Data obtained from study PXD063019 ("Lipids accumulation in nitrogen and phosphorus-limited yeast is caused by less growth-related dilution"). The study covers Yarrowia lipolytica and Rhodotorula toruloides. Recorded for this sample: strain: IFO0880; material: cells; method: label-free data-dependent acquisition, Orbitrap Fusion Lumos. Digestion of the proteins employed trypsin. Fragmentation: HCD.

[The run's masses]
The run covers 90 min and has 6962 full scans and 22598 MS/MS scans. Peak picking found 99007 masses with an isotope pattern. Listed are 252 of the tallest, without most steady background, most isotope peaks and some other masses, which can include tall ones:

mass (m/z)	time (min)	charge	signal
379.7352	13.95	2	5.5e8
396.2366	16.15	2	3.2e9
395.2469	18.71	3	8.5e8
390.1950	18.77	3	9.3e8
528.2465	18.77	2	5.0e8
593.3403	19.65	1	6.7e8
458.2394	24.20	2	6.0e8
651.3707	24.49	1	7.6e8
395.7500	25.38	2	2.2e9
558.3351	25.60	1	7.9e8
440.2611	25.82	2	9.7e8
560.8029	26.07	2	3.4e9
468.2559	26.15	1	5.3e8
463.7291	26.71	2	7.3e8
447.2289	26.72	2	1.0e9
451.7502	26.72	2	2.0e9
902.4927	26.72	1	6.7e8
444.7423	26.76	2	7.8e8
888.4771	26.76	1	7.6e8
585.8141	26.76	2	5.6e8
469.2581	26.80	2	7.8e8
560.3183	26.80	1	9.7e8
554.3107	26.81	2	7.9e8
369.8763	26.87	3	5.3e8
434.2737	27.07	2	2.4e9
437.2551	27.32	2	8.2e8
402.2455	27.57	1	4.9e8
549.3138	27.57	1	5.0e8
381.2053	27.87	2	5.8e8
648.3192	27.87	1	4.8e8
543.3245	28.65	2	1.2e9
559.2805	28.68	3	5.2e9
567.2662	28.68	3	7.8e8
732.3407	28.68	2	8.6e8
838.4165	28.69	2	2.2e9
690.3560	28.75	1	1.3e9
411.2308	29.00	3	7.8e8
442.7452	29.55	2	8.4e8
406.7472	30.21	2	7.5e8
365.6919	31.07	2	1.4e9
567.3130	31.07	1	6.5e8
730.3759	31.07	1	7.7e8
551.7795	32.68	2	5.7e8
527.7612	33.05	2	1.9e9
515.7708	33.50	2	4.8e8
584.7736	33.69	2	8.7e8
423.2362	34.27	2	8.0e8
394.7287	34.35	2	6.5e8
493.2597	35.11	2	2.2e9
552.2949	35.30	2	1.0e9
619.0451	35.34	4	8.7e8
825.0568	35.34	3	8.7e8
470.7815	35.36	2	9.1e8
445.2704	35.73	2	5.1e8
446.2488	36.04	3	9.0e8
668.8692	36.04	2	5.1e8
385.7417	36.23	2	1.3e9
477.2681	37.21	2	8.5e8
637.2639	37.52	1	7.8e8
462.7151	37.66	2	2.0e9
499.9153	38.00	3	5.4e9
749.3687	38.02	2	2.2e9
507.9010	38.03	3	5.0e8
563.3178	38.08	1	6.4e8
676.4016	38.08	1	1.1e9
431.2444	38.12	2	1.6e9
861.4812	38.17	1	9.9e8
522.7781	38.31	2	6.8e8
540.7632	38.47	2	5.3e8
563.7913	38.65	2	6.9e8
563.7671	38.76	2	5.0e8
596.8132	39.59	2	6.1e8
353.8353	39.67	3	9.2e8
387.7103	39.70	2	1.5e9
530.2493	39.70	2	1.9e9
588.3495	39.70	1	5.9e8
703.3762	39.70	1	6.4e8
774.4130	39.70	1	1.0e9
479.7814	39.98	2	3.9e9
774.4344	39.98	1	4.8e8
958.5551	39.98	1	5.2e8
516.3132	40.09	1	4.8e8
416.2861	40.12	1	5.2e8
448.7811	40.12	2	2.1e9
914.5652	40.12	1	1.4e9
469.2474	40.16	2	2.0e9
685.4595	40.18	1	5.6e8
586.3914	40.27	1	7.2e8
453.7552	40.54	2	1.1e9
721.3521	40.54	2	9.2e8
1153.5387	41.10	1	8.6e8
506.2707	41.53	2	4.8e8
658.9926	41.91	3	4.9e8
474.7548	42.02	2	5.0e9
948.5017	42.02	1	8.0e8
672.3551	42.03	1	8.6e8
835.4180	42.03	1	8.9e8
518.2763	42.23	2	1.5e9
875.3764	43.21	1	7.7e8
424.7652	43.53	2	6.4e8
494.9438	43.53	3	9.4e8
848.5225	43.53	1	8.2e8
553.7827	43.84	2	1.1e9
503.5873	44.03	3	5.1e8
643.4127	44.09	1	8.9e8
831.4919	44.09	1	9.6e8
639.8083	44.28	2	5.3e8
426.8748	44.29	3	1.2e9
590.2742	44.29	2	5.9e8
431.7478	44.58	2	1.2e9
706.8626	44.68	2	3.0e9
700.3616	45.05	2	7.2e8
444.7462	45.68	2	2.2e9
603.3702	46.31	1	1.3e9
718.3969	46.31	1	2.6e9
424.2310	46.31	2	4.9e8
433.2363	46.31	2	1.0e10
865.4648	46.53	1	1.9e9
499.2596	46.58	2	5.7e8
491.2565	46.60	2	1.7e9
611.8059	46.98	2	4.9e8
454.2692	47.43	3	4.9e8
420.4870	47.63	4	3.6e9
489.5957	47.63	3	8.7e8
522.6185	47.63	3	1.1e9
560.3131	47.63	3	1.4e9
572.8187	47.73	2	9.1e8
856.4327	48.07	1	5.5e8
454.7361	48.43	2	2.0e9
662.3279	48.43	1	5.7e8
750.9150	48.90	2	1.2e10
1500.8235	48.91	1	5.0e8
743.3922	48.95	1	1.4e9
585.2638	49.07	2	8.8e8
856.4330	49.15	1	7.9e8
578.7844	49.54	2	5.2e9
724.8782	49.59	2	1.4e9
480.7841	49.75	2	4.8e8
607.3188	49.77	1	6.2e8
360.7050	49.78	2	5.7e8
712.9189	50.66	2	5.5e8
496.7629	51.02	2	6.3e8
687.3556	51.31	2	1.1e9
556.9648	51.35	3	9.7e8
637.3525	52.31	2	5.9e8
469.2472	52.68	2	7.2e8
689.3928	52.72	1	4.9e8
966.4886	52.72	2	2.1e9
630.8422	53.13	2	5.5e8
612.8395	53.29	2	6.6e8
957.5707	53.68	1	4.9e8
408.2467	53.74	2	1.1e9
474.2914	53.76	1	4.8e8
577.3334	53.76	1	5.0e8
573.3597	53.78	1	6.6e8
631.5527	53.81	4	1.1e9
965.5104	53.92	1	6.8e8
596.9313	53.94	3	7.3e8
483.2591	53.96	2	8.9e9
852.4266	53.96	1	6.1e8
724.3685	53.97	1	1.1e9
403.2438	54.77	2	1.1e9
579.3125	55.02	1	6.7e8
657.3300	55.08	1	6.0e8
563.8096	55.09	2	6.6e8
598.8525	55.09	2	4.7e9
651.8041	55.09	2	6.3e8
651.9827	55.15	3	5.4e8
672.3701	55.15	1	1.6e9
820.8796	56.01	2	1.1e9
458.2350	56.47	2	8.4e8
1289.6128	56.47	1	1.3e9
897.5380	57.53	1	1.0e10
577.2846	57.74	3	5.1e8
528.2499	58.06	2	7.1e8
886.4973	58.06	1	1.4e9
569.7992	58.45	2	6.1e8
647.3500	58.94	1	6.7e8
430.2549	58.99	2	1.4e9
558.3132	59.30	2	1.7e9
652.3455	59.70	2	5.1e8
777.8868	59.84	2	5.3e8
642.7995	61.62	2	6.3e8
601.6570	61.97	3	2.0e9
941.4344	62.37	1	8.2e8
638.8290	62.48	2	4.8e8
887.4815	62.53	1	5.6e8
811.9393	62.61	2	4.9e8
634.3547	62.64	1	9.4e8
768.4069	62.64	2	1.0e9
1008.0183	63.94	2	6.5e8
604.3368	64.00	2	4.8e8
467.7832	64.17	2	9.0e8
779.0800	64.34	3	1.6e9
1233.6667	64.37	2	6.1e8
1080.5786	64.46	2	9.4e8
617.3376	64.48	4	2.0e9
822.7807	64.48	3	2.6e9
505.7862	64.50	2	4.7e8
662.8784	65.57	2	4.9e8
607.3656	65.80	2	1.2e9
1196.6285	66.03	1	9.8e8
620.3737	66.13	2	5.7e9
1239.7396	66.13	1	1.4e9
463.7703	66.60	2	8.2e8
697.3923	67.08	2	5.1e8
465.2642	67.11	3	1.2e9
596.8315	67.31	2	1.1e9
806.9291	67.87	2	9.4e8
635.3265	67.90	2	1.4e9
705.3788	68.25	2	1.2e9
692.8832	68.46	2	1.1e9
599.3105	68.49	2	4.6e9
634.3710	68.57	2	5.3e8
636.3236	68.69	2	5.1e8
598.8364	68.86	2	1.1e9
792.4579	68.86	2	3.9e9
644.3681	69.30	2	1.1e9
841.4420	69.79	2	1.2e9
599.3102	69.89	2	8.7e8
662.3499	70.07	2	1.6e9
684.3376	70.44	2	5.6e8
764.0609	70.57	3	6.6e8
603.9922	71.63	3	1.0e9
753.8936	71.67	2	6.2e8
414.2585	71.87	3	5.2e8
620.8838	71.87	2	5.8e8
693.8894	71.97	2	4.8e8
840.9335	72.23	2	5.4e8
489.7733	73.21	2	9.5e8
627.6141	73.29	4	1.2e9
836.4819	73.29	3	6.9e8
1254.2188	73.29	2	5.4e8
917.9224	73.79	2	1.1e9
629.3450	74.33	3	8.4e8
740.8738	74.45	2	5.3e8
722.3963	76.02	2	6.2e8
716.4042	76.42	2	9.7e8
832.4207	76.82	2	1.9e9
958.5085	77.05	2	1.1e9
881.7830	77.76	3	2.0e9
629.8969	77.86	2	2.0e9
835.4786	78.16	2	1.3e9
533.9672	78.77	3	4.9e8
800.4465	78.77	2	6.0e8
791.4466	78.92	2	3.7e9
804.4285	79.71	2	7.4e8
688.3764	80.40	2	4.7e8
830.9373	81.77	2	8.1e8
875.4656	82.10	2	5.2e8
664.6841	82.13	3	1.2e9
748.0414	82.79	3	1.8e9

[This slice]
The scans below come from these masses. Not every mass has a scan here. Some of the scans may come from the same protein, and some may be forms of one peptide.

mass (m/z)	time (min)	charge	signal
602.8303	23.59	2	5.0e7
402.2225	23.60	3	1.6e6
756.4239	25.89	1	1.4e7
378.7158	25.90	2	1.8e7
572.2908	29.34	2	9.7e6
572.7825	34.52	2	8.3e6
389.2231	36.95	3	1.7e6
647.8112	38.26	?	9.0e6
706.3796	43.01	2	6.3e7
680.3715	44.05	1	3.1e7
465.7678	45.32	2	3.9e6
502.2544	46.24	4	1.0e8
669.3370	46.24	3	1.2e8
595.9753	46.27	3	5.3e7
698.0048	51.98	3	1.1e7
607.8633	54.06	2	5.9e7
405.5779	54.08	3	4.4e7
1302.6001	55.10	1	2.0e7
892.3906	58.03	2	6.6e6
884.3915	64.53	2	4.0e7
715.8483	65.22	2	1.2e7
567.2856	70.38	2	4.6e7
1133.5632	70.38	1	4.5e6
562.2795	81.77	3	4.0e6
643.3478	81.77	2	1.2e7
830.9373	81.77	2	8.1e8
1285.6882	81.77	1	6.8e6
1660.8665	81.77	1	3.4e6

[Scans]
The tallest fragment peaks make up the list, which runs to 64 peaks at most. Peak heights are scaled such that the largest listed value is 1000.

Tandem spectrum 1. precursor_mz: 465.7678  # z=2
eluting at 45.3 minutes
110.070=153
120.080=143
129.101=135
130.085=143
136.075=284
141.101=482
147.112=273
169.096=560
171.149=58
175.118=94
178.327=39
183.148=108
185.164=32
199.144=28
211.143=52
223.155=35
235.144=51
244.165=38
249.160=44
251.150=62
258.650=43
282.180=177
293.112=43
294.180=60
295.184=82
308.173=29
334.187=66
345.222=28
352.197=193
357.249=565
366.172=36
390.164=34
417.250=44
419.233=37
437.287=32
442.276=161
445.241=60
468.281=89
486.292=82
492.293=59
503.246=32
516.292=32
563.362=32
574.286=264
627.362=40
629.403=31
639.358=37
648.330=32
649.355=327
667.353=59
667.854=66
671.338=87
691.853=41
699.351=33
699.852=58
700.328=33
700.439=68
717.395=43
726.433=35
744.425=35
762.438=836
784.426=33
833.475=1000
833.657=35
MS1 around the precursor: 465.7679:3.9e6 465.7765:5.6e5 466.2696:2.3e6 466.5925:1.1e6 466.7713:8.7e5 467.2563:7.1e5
Sequence: PALYEPIK [0.99]
Protein: Fe2OG dioxygenase domain-containing protein (AAT19DRAFT_14068, A0A2T0AAR1)
What each peak is:
y1-H2O: 129.101
y1-NH3: 130.085
imm. Y: 136.075
a2: 141.101
y1: 147.112
b2: 169.096
internal PI-CO: 183.148
internal PI: 211.143
b3: 282.180
internal YE: 293.112
y3: 357.249
internal YEP: 390.164
a4: 417.250
b4: 445.241
y4-H2O: 468.281
y4: 486.292
internal LYEP: 503.246
b5: 574.286
y5: 649.355
b6: 671.338
y6-H2O: 744.425
y6: 762.438
b7: 784.426
y7: 833.475

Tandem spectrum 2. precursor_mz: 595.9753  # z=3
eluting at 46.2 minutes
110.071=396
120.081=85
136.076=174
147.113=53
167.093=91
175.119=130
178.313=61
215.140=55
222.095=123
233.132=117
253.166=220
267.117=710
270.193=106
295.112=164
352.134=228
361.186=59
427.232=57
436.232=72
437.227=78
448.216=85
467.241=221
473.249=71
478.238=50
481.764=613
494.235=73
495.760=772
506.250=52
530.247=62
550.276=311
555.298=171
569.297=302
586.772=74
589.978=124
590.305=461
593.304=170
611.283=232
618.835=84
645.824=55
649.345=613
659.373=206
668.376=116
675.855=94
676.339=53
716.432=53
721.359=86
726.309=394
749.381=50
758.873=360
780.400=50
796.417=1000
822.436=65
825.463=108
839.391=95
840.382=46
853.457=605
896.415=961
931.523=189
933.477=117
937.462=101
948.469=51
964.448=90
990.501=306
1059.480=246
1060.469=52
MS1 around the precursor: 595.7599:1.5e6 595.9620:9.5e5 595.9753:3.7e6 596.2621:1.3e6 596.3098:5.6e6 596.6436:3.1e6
Sequence: LRPETAQGHFVNFNR [0.99]
Protein: glycine--tRNA ligase (AAT19DRAFT_15504, A0A2T0A7F7)
What each peak is:
imm. H: 110.071
imm. F: 120.081
y1: 175.119
b2-NH3: 253.166
b2: 270.193
internal FVN: 361.186
b8^2: 427.232
y3: 436.232
y7^2: 467.241
b9^2: 495.760
y13^3: 506.250
y4: 550.276
b10^2: 569.297
precursor-H2O^3: 589.978
precursor-NH3^3: 590.305
b11^2: 618.835
y11^2: 645.824
y5: 649.345
b6: 668.376
b12^2: 675.855
b13^2: 749.381
y13^2: 758.873
a8: 825.463
b8: 853.457
y7: 933.477

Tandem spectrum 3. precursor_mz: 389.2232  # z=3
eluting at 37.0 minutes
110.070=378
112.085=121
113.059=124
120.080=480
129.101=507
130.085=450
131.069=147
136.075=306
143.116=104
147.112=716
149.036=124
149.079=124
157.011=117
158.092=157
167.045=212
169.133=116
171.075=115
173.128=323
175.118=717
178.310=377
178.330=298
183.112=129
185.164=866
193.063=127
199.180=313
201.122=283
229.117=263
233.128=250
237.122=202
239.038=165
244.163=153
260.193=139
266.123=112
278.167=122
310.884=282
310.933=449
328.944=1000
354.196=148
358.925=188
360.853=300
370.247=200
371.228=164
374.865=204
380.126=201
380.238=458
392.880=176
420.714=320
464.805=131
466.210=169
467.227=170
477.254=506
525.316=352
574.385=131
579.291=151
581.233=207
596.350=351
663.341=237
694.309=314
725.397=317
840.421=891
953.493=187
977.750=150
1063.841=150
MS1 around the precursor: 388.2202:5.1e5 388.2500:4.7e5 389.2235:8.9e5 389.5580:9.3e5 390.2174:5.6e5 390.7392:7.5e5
Sequence: VILDEAHQIK [0.99]
Protein: RHTO0S04e06832g1_1 (RHTO0S_04e06832g, A0A061APX9)
What each peak is:
imm. H: 110.070
y1-H2O: 129.101
y1-NH3: 130.085
y1: 147.112
a2: 185.164
y2: 260.193
y6-H2O^2: 354.196
y3-H2O: 370.247
y3-NH3: 371.228
y7^2: 420.714
y8^2: 477.254
y4: 525.316
y5: 596.350
y6: 725.397
y7: 840.421
y8: 953.493

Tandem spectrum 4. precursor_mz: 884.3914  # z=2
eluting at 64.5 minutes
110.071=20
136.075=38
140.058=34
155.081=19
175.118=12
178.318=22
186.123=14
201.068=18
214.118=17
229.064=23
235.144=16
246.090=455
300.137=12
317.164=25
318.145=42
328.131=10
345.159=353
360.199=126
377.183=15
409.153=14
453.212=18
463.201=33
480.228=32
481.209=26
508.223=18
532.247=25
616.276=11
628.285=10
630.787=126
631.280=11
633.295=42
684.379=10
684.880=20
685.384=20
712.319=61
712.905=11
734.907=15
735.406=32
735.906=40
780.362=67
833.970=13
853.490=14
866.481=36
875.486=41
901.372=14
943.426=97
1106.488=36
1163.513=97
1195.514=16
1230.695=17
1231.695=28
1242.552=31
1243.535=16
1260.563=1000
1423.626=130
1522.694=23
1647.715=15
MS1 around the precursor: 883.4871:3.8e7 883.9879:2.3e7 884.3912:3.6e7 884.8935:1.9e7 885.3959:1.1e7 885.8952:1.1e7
Sequence: MNVYPGYYFTGDGAGR [0.99]
Protein: Acetyl-coenzyme A synthetase (AAT19DRAFT_14597, A0A2T0A8A9)
What each peak is:
imm. Y: 136.075
internal PG: 155.081
y1: 175.118
internal NV-CO: 186.123
internal NV: 214.118
b2-NH3: 229.064
b2: 246.090
a3: 317.164
internal YPG: 318.145
b3-NH3: 328.131
b3: 345.159
y4: 360.199
internal NVY: 377.183
a4: 480.228
internal YPGY: 481.209
b4: 508.223
y6: 532.247
y12^2: 630.787
y7: 633.295
y13^2: 712.319
y8: 780.362
y9: 943.426
y10: 1106.488
y11: 1163.513
y12-H2O: 1242.552
y12-NH3: 1243.535
y12: 1260.563
y13: 1423.626
y14: 1522.694

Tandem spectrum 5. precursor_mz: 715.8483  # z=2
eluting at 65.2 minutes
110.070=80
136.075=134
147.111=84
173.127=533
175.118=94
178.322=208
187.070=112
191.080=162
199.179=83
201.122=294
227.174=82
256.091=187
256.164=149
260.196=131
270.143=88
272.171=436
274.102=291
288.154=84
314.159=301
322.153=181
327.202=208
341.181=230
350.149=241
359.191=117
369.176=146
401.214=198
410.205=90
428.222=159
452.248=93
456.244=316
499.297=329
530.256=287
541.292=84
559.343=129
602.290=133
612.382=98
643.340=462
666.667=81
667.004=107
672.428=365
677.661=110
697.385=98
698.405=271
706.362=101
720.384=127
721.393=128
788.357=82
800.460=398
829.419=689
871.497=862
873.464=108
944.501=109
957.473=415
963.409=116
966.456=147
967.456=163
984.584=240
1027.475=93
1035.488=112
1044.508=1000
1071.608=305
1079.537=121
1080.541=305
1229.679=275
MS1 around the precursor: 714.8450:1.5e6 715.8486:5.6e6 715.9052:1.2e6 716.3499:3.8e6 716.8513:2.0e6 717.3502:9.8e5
Sequence: ADSLSQWIEEPR [0.99]
Protein: DNA replication licensing factor MCM2 (FGENESH: predicted gene_10.145, A0A0K3CL78)
What each peak is:
y1: 175.118
b2: 187.070
b3-H2O: 256.091
internal SLS-H2O: 270.143
y2: 272.171
b3: 274.102
internal SLS: 288.154
b4-H2O: 369.176
y3: 401.214
y4: 530.256
y5: 643.340
b7: 788.357
y6: 829.419
y7: 957.473
y8-NH3: 1027.475
y8: 1044.508

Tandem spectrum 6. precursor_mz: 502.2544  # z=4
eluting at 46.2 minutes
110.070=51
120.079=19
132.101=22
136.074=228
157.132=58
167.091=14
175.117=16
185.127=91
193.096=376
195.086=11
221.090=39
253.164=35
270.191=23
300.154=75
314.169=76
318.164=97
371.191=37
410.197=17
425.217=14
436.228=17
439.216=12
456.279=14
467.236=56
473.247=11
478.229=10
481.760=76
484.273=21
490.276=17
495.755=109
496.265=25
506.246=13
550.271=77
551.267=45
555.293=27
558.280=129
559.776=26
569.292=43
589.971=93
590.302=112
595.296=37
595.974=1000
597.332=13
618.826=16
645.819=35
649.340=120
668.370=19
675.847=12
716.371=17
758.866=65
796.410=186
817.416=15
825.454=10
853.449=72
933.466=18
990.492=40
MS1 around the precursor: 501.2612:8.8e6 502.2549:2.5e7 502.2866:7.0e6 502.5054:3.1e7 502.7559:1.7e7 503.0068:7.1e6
Compared with scan 2, the neutral mass is about 220.08 Da heavier. The two peak together, so the shorter may have broken off the longer in the ion source. Shared peaks include scan 2's y3, y4, y5, y7, y7^2, y11^2, y13^2 and y13^3. Shifted by that mass: scan 2's b2 to 490.276 (b4 here).
Sequence: GYLRPETAQGHFVNFNR [0.99]
Protein: glycine--tRNA ligase (AAT19DRAFT_15504, A0A2T0A7F7)
What each peak is:
imm. H: 110.070
imm. F: 120.079
imm. Y: 136.074
internal GH-CO: 167.091
y1: 175.117
a2: 193.096
internal GH: 195.086
b2: 221.090
internal LR: 270.191
y3: 436.228
y7^2: 467.236
b4-NH3: 473.247
b4: 490.276
y13^3: 506.246
y4: 550.271
y9-NH3^2: 551.267
y14^3: 558.280
y9^2: 559.776
y10^2: 595.296
y15^3: 595.974
y11^2: 645.819
y5: 649.340
b6: 716.371
y13^2: 758.866
y6: 796.410
b7: 817.416
y7: 933.466
y8: 990.492

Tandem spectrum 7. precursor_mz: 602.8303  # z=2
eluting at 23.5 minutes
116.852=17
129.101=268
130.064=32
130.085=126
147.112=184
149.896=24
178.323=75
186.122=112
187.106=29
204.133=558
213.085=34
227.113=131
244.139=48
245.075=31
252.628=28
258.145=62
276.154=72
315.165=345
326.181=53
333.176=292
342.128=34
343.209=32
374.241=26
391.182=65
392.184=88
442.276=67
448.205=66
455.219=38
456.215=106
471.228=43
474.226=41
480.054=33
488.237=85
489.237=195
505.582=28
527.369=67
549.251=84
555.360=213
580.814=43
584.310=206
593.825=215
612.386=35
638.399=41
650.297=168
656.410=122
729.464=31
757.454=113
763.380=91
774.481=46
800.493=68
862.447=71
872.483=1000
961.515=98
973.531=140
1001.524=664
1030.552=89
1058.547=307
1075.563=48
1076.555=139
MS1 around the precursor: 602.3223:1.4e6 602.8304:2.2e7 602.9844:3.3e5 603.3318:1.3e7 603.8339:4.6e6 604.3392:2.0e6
Sequence: SRVVITTDEGK [0.99]
Protein: Acetyl-coenzyme A synthetase (AAT19DRAFT_14597, A0A2T0A8A9)
What each peak is:
y1-H2O: 129.101
y1-NH3: 130.085
y1: 147.112
y2-H2O: 186.122
y2-NH3: 187.106
y2: 204.133
b2-NH3: 227.113
b2: 244.139
internal DE: 245.075
y3-H2O: 315.165
b3-NH3: 326.181
y3: 333.176
b3: 343.209
b4: 442.276
y4: 448.205
y5: 549.251
b5: 555.360
precursor-H2O^2: 593.825
b6-H2O: 638.399
y6: 650.297
b6: 656.410
a7: 729.464
b7: 757.454
y7: 763.380
y8: 862.447
b8: 872.483
y9: 961.515
a9: 973.531
b9: 1001.524
a10: 1030.552
b10: 1058.547

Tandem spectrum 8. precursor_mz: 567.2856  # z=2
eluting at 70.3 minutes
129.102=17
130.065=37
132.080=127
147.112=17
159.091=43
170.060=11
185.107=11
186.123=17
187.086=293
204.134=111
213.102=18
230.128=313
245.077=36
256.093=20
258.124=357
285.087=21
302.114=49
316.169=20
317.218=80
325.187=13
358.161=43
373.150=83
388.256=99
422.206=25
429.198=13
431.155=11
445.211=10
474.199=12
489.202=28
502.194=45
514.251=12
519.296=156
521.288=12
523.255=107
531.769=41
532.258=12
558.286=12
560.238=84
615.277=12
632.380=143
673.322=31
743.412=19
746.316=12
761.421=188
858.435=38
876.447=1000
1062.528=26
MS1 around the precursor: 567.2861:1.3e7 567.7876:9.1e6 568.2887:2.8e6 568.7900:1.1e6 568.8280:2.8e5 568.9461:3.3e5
Sequence: AWDEIMALGK [0.99]
Protein: Fe2OG dioxygenase domain-containing protein (AAT19DRAFT_14068, A0A2T0AAR1)
What each peak is:
y1-H2O: 129.102
y1: 147.112
imm. W: 159.091
y2-H2O: 186.123
y2: 204.134
a2: 230.128
internal DE: 245.077
b2: 258.124
internal WD: 302.114
internal IMA: 316.169
y3: 317.218
internal DEI: 358.161
b3: 373.150
y4: 388.256
internal WDE: 431.155
internal EIMA: 445.211
a4: 474.199
internal DEIM: 489.202
b4: 502.194
y5: 519.296
y9-NH3^2: 523.255
y9^2: 531.769
precursor-H2O^2: 558.286
b5: 615.277
y6: 632.380
y7-H2O: 743.412
b6: 746.316
y7: 761.421
y8-H2O: 858.435
y8: 876.447
y9: 1062.528

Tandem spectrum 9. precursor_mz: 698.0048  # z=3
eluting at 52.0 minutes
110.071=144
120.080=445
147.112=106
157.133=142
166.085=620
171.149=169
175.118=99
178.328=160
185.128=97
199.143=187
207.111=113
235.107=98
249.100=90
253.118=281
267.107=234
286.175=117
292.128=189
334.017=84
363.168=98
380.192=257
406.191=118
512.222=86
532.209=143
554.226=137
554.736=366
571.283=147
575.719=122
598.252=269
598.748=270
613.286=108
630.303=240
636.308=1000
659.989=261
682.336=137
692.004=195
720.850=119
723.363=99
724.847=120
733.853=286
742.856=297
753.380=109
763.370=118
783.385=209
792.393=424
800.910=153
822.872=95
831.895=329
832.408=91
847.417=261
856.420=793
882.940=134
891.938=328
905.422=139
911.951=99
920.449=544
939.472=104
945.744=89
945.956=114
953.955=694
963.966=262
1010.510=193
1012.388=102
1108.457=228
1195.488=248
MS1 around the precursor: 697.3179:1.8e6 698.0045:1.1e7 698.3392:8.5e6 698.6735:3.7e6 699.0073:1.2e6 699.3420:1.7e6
Sequence: EHLYWHRPYTTVQAGSF [0.99]
Protein: Acetyl-coenzyme A synthetase (AAT19DRAFT_14597, A0A2T0A8A9)
What each peak is:
imm. H: 110.071
imm. F: 120.080
y1: 166.085
y2-H2O: 235.107
b2-H2O: 249.100
y2: 253.118
b2: 267.107
y3-H2O: 292.128
y4-H2O: 363.168
b3: 380.192
y12^2: 682.336
precursor-H2O^3: 692.004
b11-H2O^2: 733.853
b11^2: 742.856
b12-H2O^2: 783.385
b12^2: 792.393
b13-H2O^2: 847.417
b13^2: 856.420
b14-H2O^2: 882.940
b14^2: 891.938
b15^2: 920.449
b16^2: 963.966

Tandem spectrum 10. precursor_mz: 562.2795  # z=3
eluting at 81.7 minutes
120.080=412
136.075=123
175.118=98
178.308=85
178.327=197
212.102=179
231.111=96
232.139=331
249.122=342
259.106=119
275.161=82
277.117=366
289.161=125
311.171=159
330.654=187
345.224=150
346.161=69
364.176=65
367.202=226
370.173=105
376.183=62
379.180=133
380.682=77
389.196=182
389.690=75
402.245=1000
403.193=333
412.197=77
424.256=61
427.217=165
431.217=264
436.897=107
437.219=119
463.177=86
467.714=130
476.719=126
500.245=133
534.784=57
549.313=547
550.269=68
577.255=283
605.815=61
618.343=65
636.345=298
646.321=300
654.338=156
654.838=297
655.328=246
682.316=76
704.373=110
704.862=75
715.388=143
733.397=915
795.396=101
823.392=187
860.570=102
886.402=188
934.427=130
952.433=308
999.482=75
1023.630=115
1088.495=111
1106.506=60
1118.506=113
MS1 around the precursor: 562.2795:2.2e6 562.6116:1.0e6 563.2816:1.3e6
Sequence: EFVPNVIEPSFGIGR and an aluminium ion in place of three protons (+23.958 Da), position not fixed by the fragments [0.90]
Protein: glycine--tRNA ligase (AAT19DRAFT_15504, A0A2T0A7F7)
What each peak is:
imm. F: 120.080
y1: 175.118
internal PN: 212.102
y2: 232.139
a2: 249.122
b2-H2O: 259.106
y5^2: 275.161
b2: 277.117
internal VPN: 311.171
y3: 345.224
y7^2: 367.202
b3: 376.183
y4: 402.245
internal PNVI: 424.256
y12^3: 437.219
y9^2: 500.245
y5: 549.313
internal PNVIE(al): 577.255
y6: 636.345
y12-H2O^2: 646.321
y12^2: 655.328
y13^2: 704.862
y7-H2O: 715.388
y7: 733.397
y8: 886.402
b8-H2O: 934.427
b8: 952.433
y9: 999.482
b10-H2O: 1118.506

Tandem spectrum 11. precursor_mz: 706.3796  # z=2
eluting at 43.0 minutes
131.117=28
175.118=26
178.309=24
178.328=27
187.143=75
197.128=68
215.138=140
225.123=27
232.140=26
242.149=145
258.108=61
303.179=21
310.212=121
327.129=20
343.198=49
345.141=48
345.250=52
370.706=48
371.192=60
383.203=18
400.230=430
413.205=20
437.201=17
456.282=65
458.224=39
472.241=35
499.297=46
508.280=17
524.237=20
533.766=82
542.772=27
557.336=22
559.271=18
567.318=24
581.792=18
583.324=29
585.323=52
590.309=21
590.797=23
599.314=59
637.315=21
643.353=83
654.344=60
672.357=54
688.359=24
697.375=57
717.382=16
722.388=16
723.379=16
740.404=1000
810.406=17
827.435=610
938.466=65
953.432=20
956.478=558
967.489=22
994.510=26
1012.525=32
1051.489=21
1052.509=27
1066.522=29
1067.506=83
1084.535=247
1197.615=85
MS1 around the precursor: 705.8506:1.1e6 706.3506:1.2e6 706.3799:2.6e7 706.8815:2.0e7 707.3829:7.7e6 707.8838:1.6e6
Sequence: LTLQESPGSVPAGR [0.99]
Protein: DNA replication licensing factor MCM2 (FGENESH: predicted gene_10.145, A0A0K3CL78)
What each peak is:
y1: 175.118
a2: 187.143
b2-H2O: 197.128
b2: 215.138
y2: 232.140
internal LQ: 242.149
internal QE: 258.108
y3: 303.179
b3-H2O: 310.212
internal QES-H2O: 327.129
internal TLQ: 343.198
internal QES: 345.141
y8^2: 370.706
internal LQE: 371.192
y4-NH3: 383.203
y4: 400.230
b4: 456.282
internal LQES: 458.224
internal TLQE: 472.241
y5: 499.297
y11-H2O^2: 533.766
y11^2: 542.772
b5-H2O: 567.318
b5: 585.323
y12-H2O^2: 590.309
y12-NH3^2: 590.797
y12^2: 599.314
y7: 643.353
b6-H2O: 654.344
b6: 672.357
precursor-H2O^2: 697.375
y8-H2O: 722.388
y8-NH3: 723.379
y8: 740.404
y9-NH3: 810.406
y9: 827.435
y10-H2O: 938.466
y10: 956.478
b10-H2O: 994.510
b10: 1012.525
y11-H2O: 1066.522
y11-NH3: 1067.506
y11: 1084.535
y12: 1197.615

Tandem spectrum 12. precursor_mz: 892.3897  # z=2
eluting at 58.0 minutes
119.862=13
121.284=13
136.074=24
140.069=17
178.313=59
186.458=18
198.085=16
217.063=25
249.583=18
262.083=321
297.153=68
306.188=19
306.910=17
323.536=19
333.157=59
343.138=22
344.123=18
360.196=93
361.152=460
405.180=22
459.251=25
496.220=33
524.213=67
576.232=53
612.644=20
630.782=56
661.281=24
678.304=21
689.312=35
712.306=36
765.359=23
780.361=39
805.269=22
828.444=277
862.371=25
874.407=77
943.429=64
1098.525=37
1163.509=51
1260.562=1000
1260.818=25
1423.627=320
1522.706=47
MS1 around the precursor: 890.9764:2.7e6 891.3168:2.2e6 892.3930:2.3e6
Compared with scan 4, this peptide measures about 16.00 Da heavier. Shared peaks include scan 4's y8, y9, y11, y12, y12^2, y13, y13^2 and y14. Moved by the same mass: that scan's b2 to 262.083, b3 to 361.152, b4 to 524.213.
Sequence: M(ox)NVYPGYYFTGDGAGR [0.99]
Protein: Acetyl-coenzyme A synthetase (AAT19DRAFT_14597, A0A2T0A8A9)
What each peak is:
imm. Y: 136.074
b2: 262.083
b3-CH4SO: 297.153
a3: 333.157
b3-H2O: 343.138
b3-NH3: 344.123
y4: 360.196
b3: 361.152
a4: 496.220
b4: 524.213
y12^2: 630.782
b6: 678.304
y13^2: 712.306
y8: 780.361
y9: 943.429
y11: 1163.509
y12: 1260.562
y13: 1423.627
y14: 1522.706

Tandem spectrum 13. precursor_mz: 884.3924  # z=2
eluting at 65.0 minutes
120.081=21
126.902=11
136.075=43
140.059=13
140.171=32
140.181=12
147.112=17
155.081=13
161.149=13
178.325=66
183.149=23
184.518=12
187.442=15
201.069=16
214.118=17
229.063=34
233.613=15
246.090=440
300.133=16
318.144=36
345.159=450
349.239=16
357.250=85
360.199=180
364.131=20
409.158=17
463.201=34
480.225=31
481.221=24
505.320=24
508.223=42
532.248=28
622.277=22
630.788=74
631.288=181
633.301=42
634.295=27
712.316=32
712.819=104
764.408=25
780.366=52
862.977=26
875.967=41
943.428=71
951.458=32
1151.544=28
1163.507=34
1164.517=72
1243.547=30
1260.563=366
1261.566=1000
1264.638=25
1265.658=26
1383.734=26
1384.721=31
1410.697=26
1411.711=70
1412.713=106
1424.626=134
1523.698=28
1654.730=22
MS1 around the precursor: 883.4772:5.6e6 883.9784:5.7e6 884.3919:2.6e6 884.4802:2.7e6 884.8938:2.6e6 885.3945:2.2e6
Same precursor as scan 4 and at about the same time. The peaks in common include that scan's y6, y7, y8, y9, y11, y12, y12^2 and y13^2.
Sequence: MNVYPGYYFTGDGAGR [0.99]
Protein: Acetyl-coenzyme A synthetase (AAT19DRAFT_14597, A0A2T0A8A9)
What each peak is:
imm. F: 120.081
imm. Y: 136.075
internal PG: 155.081
internal NV: 214.118
b2-NH3: 229.063
b2: 246.090
internal YPG: 318.144
b3: 345.159
y4: 360.199
a4: 480.225
b4: 508.223
y6: 532.248
y12-NH3^2: 622.277
y12^2: 630.788
y7: 633.301
y13^2: 712.316
y8: 780.366
y9: 943.428
y11: 1163.507
y12-NH3: 1243.547
y12: 1260.563

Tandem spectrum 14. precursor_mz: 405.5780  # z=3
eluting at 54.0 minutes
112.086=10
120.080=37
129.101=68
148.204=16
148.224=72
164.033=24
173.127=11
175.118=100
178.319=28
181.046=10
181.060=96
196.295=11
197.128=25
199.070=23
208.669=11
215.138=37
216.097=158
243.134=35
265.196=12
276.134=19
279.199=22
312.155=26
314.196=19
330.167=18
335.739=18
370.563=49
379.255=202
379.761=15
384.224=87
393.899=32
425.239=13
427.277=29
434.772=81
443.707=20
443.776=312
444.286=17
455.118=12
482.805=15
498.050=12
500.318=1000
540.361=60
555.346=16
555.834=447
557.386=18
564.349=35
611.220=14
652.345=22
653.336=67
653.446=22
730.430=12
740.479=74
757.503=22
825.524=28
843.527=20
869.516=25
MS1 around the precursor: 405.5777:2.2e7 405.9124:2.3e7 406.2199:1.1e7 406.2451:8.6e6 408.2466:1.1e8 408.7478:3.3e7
Sequence: SQLESLLIRR [0.99]
Protein: glycine--tRNA ligase (AAT19DRAFT_15504, A0A2T0A7F7)
What each peak is:
imm. R-NH3: 112.086
y1: 175.118
b2-NH3: 199.070
internal LE-CO: 215.138
b2: 216.097
internal LE: 243.134
y4^2: 279.199
b3-NH3: 312.155
y2-NH3: 314.196
internal LES: 330.167
y5^2: 335.739
y6^2: 379.255
y3-NH3: 427.277
y7-H2O^2: 434.772
y7^2: 443.776
y8^2: 500.318
y4-NH3: 540.361
y9-H2O^2: 555.346
y9-NH3^2: 555.834
y4: 557.386
y9^2: 564.349
y5-NH3: 653.446
y6-NH3: 740.479
y6: 757.503
y7-NH3: 869.516

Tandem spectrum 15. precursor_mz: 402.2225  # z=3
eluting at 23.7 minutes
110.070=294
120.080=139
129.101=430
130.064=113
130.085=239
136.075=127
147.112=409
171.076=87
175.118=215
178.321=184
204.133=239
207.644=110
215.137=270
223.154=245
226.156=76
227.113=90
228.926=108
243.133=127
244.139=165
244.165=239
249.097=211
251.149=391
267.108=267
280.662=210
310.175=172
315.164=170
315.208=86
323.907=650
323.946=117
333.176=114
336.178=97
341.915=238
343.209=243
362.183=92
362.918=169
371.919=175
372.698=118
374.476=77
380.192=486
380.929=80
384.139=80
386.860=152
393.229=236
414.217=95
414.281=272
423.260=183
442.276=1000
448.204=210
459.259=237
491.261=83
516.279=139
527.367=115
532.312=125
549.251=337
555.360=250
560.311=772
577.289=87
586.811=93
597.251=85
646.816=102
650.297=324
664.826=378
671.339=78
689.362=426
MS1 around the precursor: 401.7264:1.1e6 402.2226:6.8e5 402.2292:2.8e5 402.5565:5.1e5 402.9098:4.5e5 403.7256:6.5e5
Same neutral mass as scan 7, at another charge and at about the same time. The peaks in common include scan 7's b4, b5, y1, y2, y3, y4, y5 and y6.
Sequence: SRVVITTDEGK [0.99]
Protein: Acetyl-coenzyme A synthetase (AAT19DRAFT_14597, A0A2T0A8A9)
What each peak is:
y1-H2O: 129.101
y1-NH3: 130.085
y1: 147.112
y2: 204.133
b2-NH3: 227.113
b2: 244.139
y3-H2O: 315.164
a3: 315.208
y3: 333.176
b3: 343.209
a4: 414.281
b4: 442.276
y4: 448.204
a5: 527.367
y5: 549.251
b5: 555.360
y6: 650.297

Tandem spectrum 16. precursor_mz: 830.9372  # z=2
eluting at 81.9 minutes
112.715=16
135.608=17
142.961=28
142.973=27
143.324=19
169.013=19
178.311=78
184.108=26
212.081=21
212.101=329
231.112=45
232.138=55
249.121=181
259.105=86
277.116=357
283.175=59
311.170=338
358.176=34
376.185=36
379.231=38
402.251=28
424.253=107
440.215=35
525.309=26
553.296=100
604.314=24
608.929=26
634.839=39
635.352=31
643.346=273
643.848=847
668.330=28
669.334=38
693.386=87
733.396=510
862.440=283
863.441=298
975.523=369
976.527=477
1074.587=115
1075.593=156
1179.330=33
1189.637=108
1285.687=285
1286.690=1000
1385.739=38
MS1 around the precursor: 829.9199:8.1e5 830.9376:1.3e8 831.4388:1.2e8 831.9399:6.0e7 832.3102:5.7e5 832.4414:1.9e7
Against scan 10, the neutral mass is about 23.96 Da lighter. Shared peaks include scan 10's b2, b3, y2 and y7. Moved by the same mass, divided by the ion's charge: that scan's y8 to 862.440, y9 to 975.523, y12^2 to 643.346.
Sequence: EFVPNVIEPSFGIGR [0.99]
Protein: glycine--tRNA ligase (AAT19DRAFT_15504, A0A2T0A7F7)
What each peak is:
y2: 232.138
a2: 249.121
b2-H2O: 259.105
b2: 277.116
internal VPN: 311.170
b3-H2O: 358.176
b3: 376.185
internal PNVI: 424.253
internal PNVIE: 553.296
y12-NH3^2: 634.839
y12^2: 643.346
y7: 733.396
y8: 862.440
y8+i: 863.441
y9: 975.523
y10: 1074.587
y12: 1285.687

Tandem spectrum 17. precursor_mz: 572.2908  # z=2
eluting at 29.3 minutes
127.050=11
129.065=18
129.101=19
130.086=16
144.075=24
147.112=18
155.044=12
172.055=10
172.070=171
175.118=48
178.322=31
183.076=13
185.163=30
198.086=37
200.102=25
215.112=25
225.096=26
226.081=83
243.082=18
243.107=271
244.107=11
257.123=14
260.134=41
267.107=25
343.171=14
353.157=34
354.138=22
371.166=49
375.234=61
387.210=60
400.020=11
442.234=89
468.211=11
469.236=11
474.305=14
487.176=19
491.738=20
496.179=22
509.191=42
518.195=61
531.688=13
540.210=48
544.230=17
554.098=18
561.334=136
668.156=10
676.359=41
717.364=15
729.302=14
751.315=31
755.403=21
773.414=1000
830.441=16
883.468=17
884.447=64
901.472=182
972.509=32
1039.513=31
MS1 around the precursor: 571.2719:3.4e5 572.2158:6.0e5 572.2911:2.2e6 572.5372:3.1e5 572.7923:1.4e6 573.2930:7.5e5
Sequence: NGAQPDSVSIR [0.99]
Protein: DNA replication licensing factor MCM2 (FGENESH: predicted gene_10.145, A0A0K3CL78)
What each peak is:
internal GA: 129.065
a2: 144.075
b2-NH3: 155.044
b2: 172.070
y1: 175.118
internal AQ: 200.102
a3: 215.112
b3-H2O: 225.096
b3-NH3: 226.081
b3: 243.107
internal GAQ: 257.123
a4: 343.171
b4-H2O: 353.157
b4-NH3: 354.138
b4: 371.166
y3: 375.234
y7^2: 387.210
y8-H2O^2: 442.234
b5: 468.211
y4: 474.305
y5: 561.334
y6: 676.359
y7-H2O: 755.403
y7: 773.414
y8-H2O: 883.468
y8-NH3: 884.447
y8: 901.472
y9: 972.509

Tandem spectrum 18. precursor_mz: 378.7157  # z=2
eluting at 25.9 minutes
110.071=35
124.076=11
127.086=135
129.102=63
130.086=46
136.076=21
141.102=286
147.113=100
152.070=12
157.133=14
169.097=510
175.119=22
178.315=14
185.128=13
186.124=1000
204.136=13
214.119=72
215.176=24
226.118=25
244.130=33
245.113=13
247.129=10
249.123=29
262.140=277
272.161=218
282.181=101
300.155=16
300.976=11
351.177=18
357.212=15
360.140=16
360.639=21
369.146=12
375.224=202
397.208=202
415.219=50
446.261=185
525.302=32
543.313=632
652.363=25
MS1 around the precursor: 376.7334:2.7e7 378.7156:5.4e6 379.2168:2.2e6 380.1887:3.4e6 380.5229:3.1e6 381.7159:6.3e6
Sequence: NVPAIDK [0.99]
Protein: glycine--tRNA ligase (AAT19DRAFT_15504, A0A2T0A7F7)
What each peak is:
y1-H2O: 129.102
y1-NH3: 130.086
internal PA-CO: 141.102
y1: 147.113
internal AI-CO: 157.133
internal PA: 169.097
internal AI: 185.128
a2: 186.124
b2: 214.119
y2-H2O: 244.130
y2-NH3: 245.113
y2: 262.140
y5^2: 272.161
internal PAI: 282.181
internal AID: 300.155
y3-H2O: 357.212
y3: 375.224
internal PAID: 397.208
y4: 446.261
y5-H2O: 525.302
y5: 543.313

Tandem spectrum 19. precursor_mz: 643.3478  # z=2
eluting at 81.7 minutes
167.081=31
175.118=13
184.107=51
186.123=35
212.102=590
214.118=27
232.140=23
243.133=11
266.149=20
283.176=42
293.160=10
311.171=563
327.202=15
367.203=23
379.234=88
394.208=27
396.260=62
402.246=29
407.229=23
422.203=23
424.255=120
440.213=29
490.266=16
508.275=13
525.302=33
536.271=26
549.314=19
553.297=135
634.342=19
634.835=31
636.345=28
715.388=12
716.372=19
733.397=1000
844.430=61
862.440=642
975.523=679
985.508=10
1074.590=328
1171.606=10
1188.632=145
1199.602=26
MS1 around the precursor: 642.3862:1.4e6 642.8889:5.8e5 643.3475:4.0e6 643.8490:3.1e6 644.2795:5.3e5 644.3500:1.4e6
Against scan 16, the neutral mass is about 375.18 Da lighter. The two peak together, so the shorter may have broken off the longer in the ion source. Recurring here: that scan's y2, y7, y8, y9 and y10.
Sequence: PNVIEPSFGIGR [0.99]
Protein: glycine--tRNA ligase (AAT19DRAFT_15504, A0A2T0A7F7)
What each peak is:
y1: 175.118
a2: 184.107
internal NV-CO: 186.123
b2: 212.102
internal NV: 214.118
y2: 232.140
internal IE: 243.133
a3: 283.176
b3-H2O: 293.160
b3: 311.171
internal NVI: 327.202
y7^2: 367.203
a4: 396.260
y4: 402.246
b4-NH3: 407.229
b4: 424.255
a5: 525.302
b5-NH3: 536.271
y5: 549.314
b5: 553.297
precursor-H2O^2: 634.342
precursor-NH3^2: 634.835
y6: 636.345
y7-H2O: 715.388
y7-NH3: 716.372
y7: 733.397
y8-H2O: 844.430
y8: 862.440
y9: 975.523
y10: 1074.590
y11-NH3: 1171.606
y11: 1188.632

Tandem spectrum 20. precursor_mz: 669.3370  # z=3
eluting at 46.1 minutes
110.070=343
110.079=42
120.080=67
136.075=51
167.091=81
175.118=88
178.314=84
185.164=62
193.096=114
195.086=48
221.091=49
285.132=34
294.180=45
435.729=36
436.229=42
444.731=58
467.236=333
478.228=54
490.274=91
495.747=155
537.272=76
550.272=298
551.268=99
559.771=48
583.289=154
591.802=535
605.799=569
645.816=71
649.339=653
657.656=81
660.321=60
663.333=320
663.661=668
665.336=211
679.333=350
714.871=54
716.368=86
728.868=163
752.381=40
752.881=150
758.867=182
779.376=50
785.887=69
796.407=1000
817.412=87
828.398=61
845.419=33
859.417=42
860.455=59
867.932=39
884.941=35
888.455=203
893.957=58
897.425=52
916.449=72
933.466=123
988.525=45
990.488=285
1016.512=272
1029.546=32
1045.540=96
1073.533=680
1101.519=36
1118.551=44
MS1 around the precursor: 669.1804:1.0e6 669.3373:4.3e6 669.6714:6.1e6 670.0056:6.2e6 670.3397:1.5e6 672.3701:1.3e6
Same neutral mass as scan 6, at another charge and at about the same time. Shared peaks include that scan's y5, y6, y7, y7^2, y8, y9^2, y11^2 and y13^2.
Sequence: GYLRPETAQGHFVNFNR [0.99]
Protein: glycine--tRNA ligase (AAT19DRAFT_15504, A0A2T0A7F7)
What each peak is:
imm. H: 110.070
imm. F: 120.080
imm. Y: 136.075
internal GH-CO: 167.091
y1: 175.118
a2: 193.096
internal GH: 195.086
b2: 221.091
internal HF: 285.132
b8-H2O^2: 435.729
y3: 436.229
b8^2: 444.731
y7^2: 467.236
b4: 490.274
y8^2: 495.747
b10^2: 537.272
y4: 550.272
y9-NH3^2: 551.268
y9^2: 559.771
b11^2: 605.799
y11^2: 645.816
y5: 649.339
precursor-H2O^3: 663.333
precursor-NH3^3: 663.661
b12^2: 679.333
b6: 716.368
b13^2: 728.868
y13^2: 758.867
y6-NH3: 779.376
b14^2: 785.887
y6: 796.407
b7: 817.412
y14-NH3^2: 828.398
b15^2: 859.417
a8: 860.455
y15-NH3^2: 884.941
b8: 888.455
b16^2: 916.449
y7: 933.466
y8: 990.488
b9: 1016.512
a10: 1045.540
b10: 1073.533
y9-NH3: 1101.519
y9: 1118.551

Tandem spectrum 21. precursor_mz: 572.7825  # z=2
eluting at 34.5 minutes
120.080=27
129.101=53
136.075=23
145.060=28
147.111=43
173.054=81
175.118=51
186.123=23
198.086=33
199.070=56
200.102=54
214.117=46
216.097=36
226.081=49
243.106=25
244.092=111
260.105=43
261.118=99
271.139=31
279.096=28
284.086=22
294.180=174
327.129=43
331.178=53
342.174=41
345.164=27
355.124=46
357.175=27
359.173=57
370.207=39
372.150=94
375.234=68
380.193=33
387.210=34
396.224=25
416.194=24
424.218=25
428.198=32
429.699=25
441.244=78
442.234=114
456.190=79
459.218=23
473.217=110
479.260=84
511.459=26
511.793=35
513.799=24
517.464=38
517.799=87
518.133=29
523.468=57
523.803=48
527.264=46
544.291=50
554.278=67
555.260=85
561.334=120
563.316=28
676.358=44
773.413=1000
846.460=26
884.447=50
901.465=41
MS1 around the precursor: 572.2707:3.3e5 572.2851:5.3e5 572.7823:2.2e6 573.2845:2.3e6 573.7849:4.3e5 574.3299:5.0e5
Against scan 17, the neutral mass is about 0.98 Da heavier. Shared peaks include that scan's y1, y3, y5, y6, y7, y7^2 and y8. Shifted by that mass: scan 17's b2 to 173.054, b3 to 244.092, b4 to 372.150.
Sequence: N(deam)GAQPDSVSIR [0.98]
Protein: DNA replication licensing factor MCM2 (FGENESH: predicted gene_10.145, A0A0K3CL78)
What each peak is:
a2: 145.060
b2: 173.054
y1: 175.118
internal AQ: 200.102
a3: 216.097
b3-H2O: 226.081
b3: 244.092
b4-NH3: 355.124
b4: 372.150
y3: 375.234
y7^2: 387.210
y8-H2O^2: 442.234
y5: 561.334
y6: 676.358
y7: 773.413
y8-NH3: 884.447
y8: 901.465

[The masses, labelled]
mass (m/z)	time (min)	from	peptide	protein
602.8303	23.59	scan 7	SRVVITTDEGK	Acetyl-coenzyme A synthetase (A0A2T0A8A9)
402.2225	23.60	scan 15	SRVVITTDEGK	Acetyl-coenzyme A synthetase (A0A2T0A8A9)
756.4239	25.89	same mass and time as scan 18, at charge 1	NVPAIDK	glycine--tRNA ligase (A0A2T0A7F7)
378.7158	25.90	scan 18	NVPAIDK	glycine--tRNA ligase (A0A2T0A7F7)
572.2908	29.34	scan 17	NGAQPDSVSIR	DNA replication licensing factor MCM2 (A0A0K3CL78)
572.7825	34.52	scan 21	N(deam)GAQPDSVSIR	DNA replication licensing factor MCM2 (A0A0K3CL78)
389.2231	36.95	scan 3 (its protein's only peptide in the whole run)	VILDEAHQIK	RHTO0S04e06832g1_1 (A0A061APX9) (rests on one peptide)
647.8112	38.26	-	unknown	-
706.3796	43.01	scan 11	LTLQESPGSVPAGR	DNA replication licensing factor MCM2 (A0A0K3CL78)
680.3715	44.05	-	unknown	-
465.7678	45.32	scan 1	PALYEPIK	Fe2OG dioxygenase domain-containing protein (A0A2T0AAR1)
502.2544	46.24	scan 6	GYLRPETAQGHFVNFNR	glycine--tRNA ligase (A0A2T0A7F7)
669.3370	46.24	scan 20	GYLRPETAQGHFVNFNR	glycine--tRNA ligase (A0A2T0A7F7)
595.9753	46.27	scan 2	LRPETAQGHFVNFNR	glycine--tRNA ligase (A0A2T0A7F7)
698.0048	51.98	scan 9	EHLYWHRPYTTVQAGSF	Acetyl-coenzyme A synthetase (A0A2T0A8A9)
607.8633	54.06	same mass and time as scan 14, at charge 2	SQLESLLIRR	glycine--tRNA ligase (A0A2T0A7F7)
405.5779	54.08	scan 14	SQLESLLIRR	glycine--tRNA ligase (A0A2T0A7F7)
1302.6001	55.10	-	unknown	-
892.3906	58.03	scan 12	M(ox)NVYPGYYFTGDGAGR	Acetyl-coenzyme A synthetase (A0A2T0A8A9)
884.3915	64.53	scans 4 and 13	MNVYPGYYFTGDGAGR	Acetyl-coenzyme A synthetase (A0A2T0A8A9)
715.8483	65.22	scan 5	ADSLSQWIEEPR	DNA replication licensing factor MCM2 (A0A0K3CL78)
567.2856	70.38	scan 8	AWDEIMALGK	Fe2OG dioxygenase domain-containing protein (A0A2T0AAR1)
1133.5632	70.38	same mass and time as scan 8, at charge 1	AWDEIMALGK	Fe2OG dioxygenase domain-containing protein (A0A2T0AAR1)
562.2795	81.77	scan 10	EFVPNVIEPSFGIGR, carrying an aluminium ion in place of three protons (+23.958 Da) at an undetermined site	glycine--tRNA ligase (A0A2T0A7F7)
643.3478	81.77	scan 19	PNVIEPSFGIGR	glycine--tRNA ligase (A0A2T0A7F7)
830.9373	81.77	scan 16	EFVPNVIEPSFGIGR	glycine--tRNA ligase (A0A2T0A7F7)
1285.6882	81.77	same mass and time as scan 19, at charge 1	PNVIEPSFGIGR	glycine--tRNA ligase (A0A2T0A7F7)
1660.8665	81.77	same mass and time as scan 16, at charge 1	EFVPNVIEPSFGIGR	glycine--tRNA ligase (A0A2T0A7F7)

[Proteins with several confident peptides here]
- Scans 1 and 8: 2 peptides of Fe2OG dioxygenase domain-containing protein (AAT19DRAFT_14068, A0A2T0AAR1). These scans cover residues 258-267 and 412-419 of its 433 residues.
- Scans 2, 6, 10, 14, 16, 18, 19 and 20: 6 peptides of glycine--tRNA ligase (AAT19DRAFT_15504, A0A2T0A7F7). These scans cover residues 91-100, 292-308, 494-500 and 568-582 of its 729 residues.
- Scans 4, 7, 9, 12, 13 and 15: 3 peptides of Acetyl-coenzyme A synthetase (AAT19DRAFT_14597, A0A2T0A8A9). These scans cover residues 54-70, 188-198 and 497-512 of its 660 residues.
- Scans 5, 11, 17 and 21: 3 peptides of DNA replication licensing factor MCM2 (FGENESH: predicted gene_10.145, A0A0K3CL78). These scans cover residues 162-173, 359-372 and 827-837 of its 880 residues.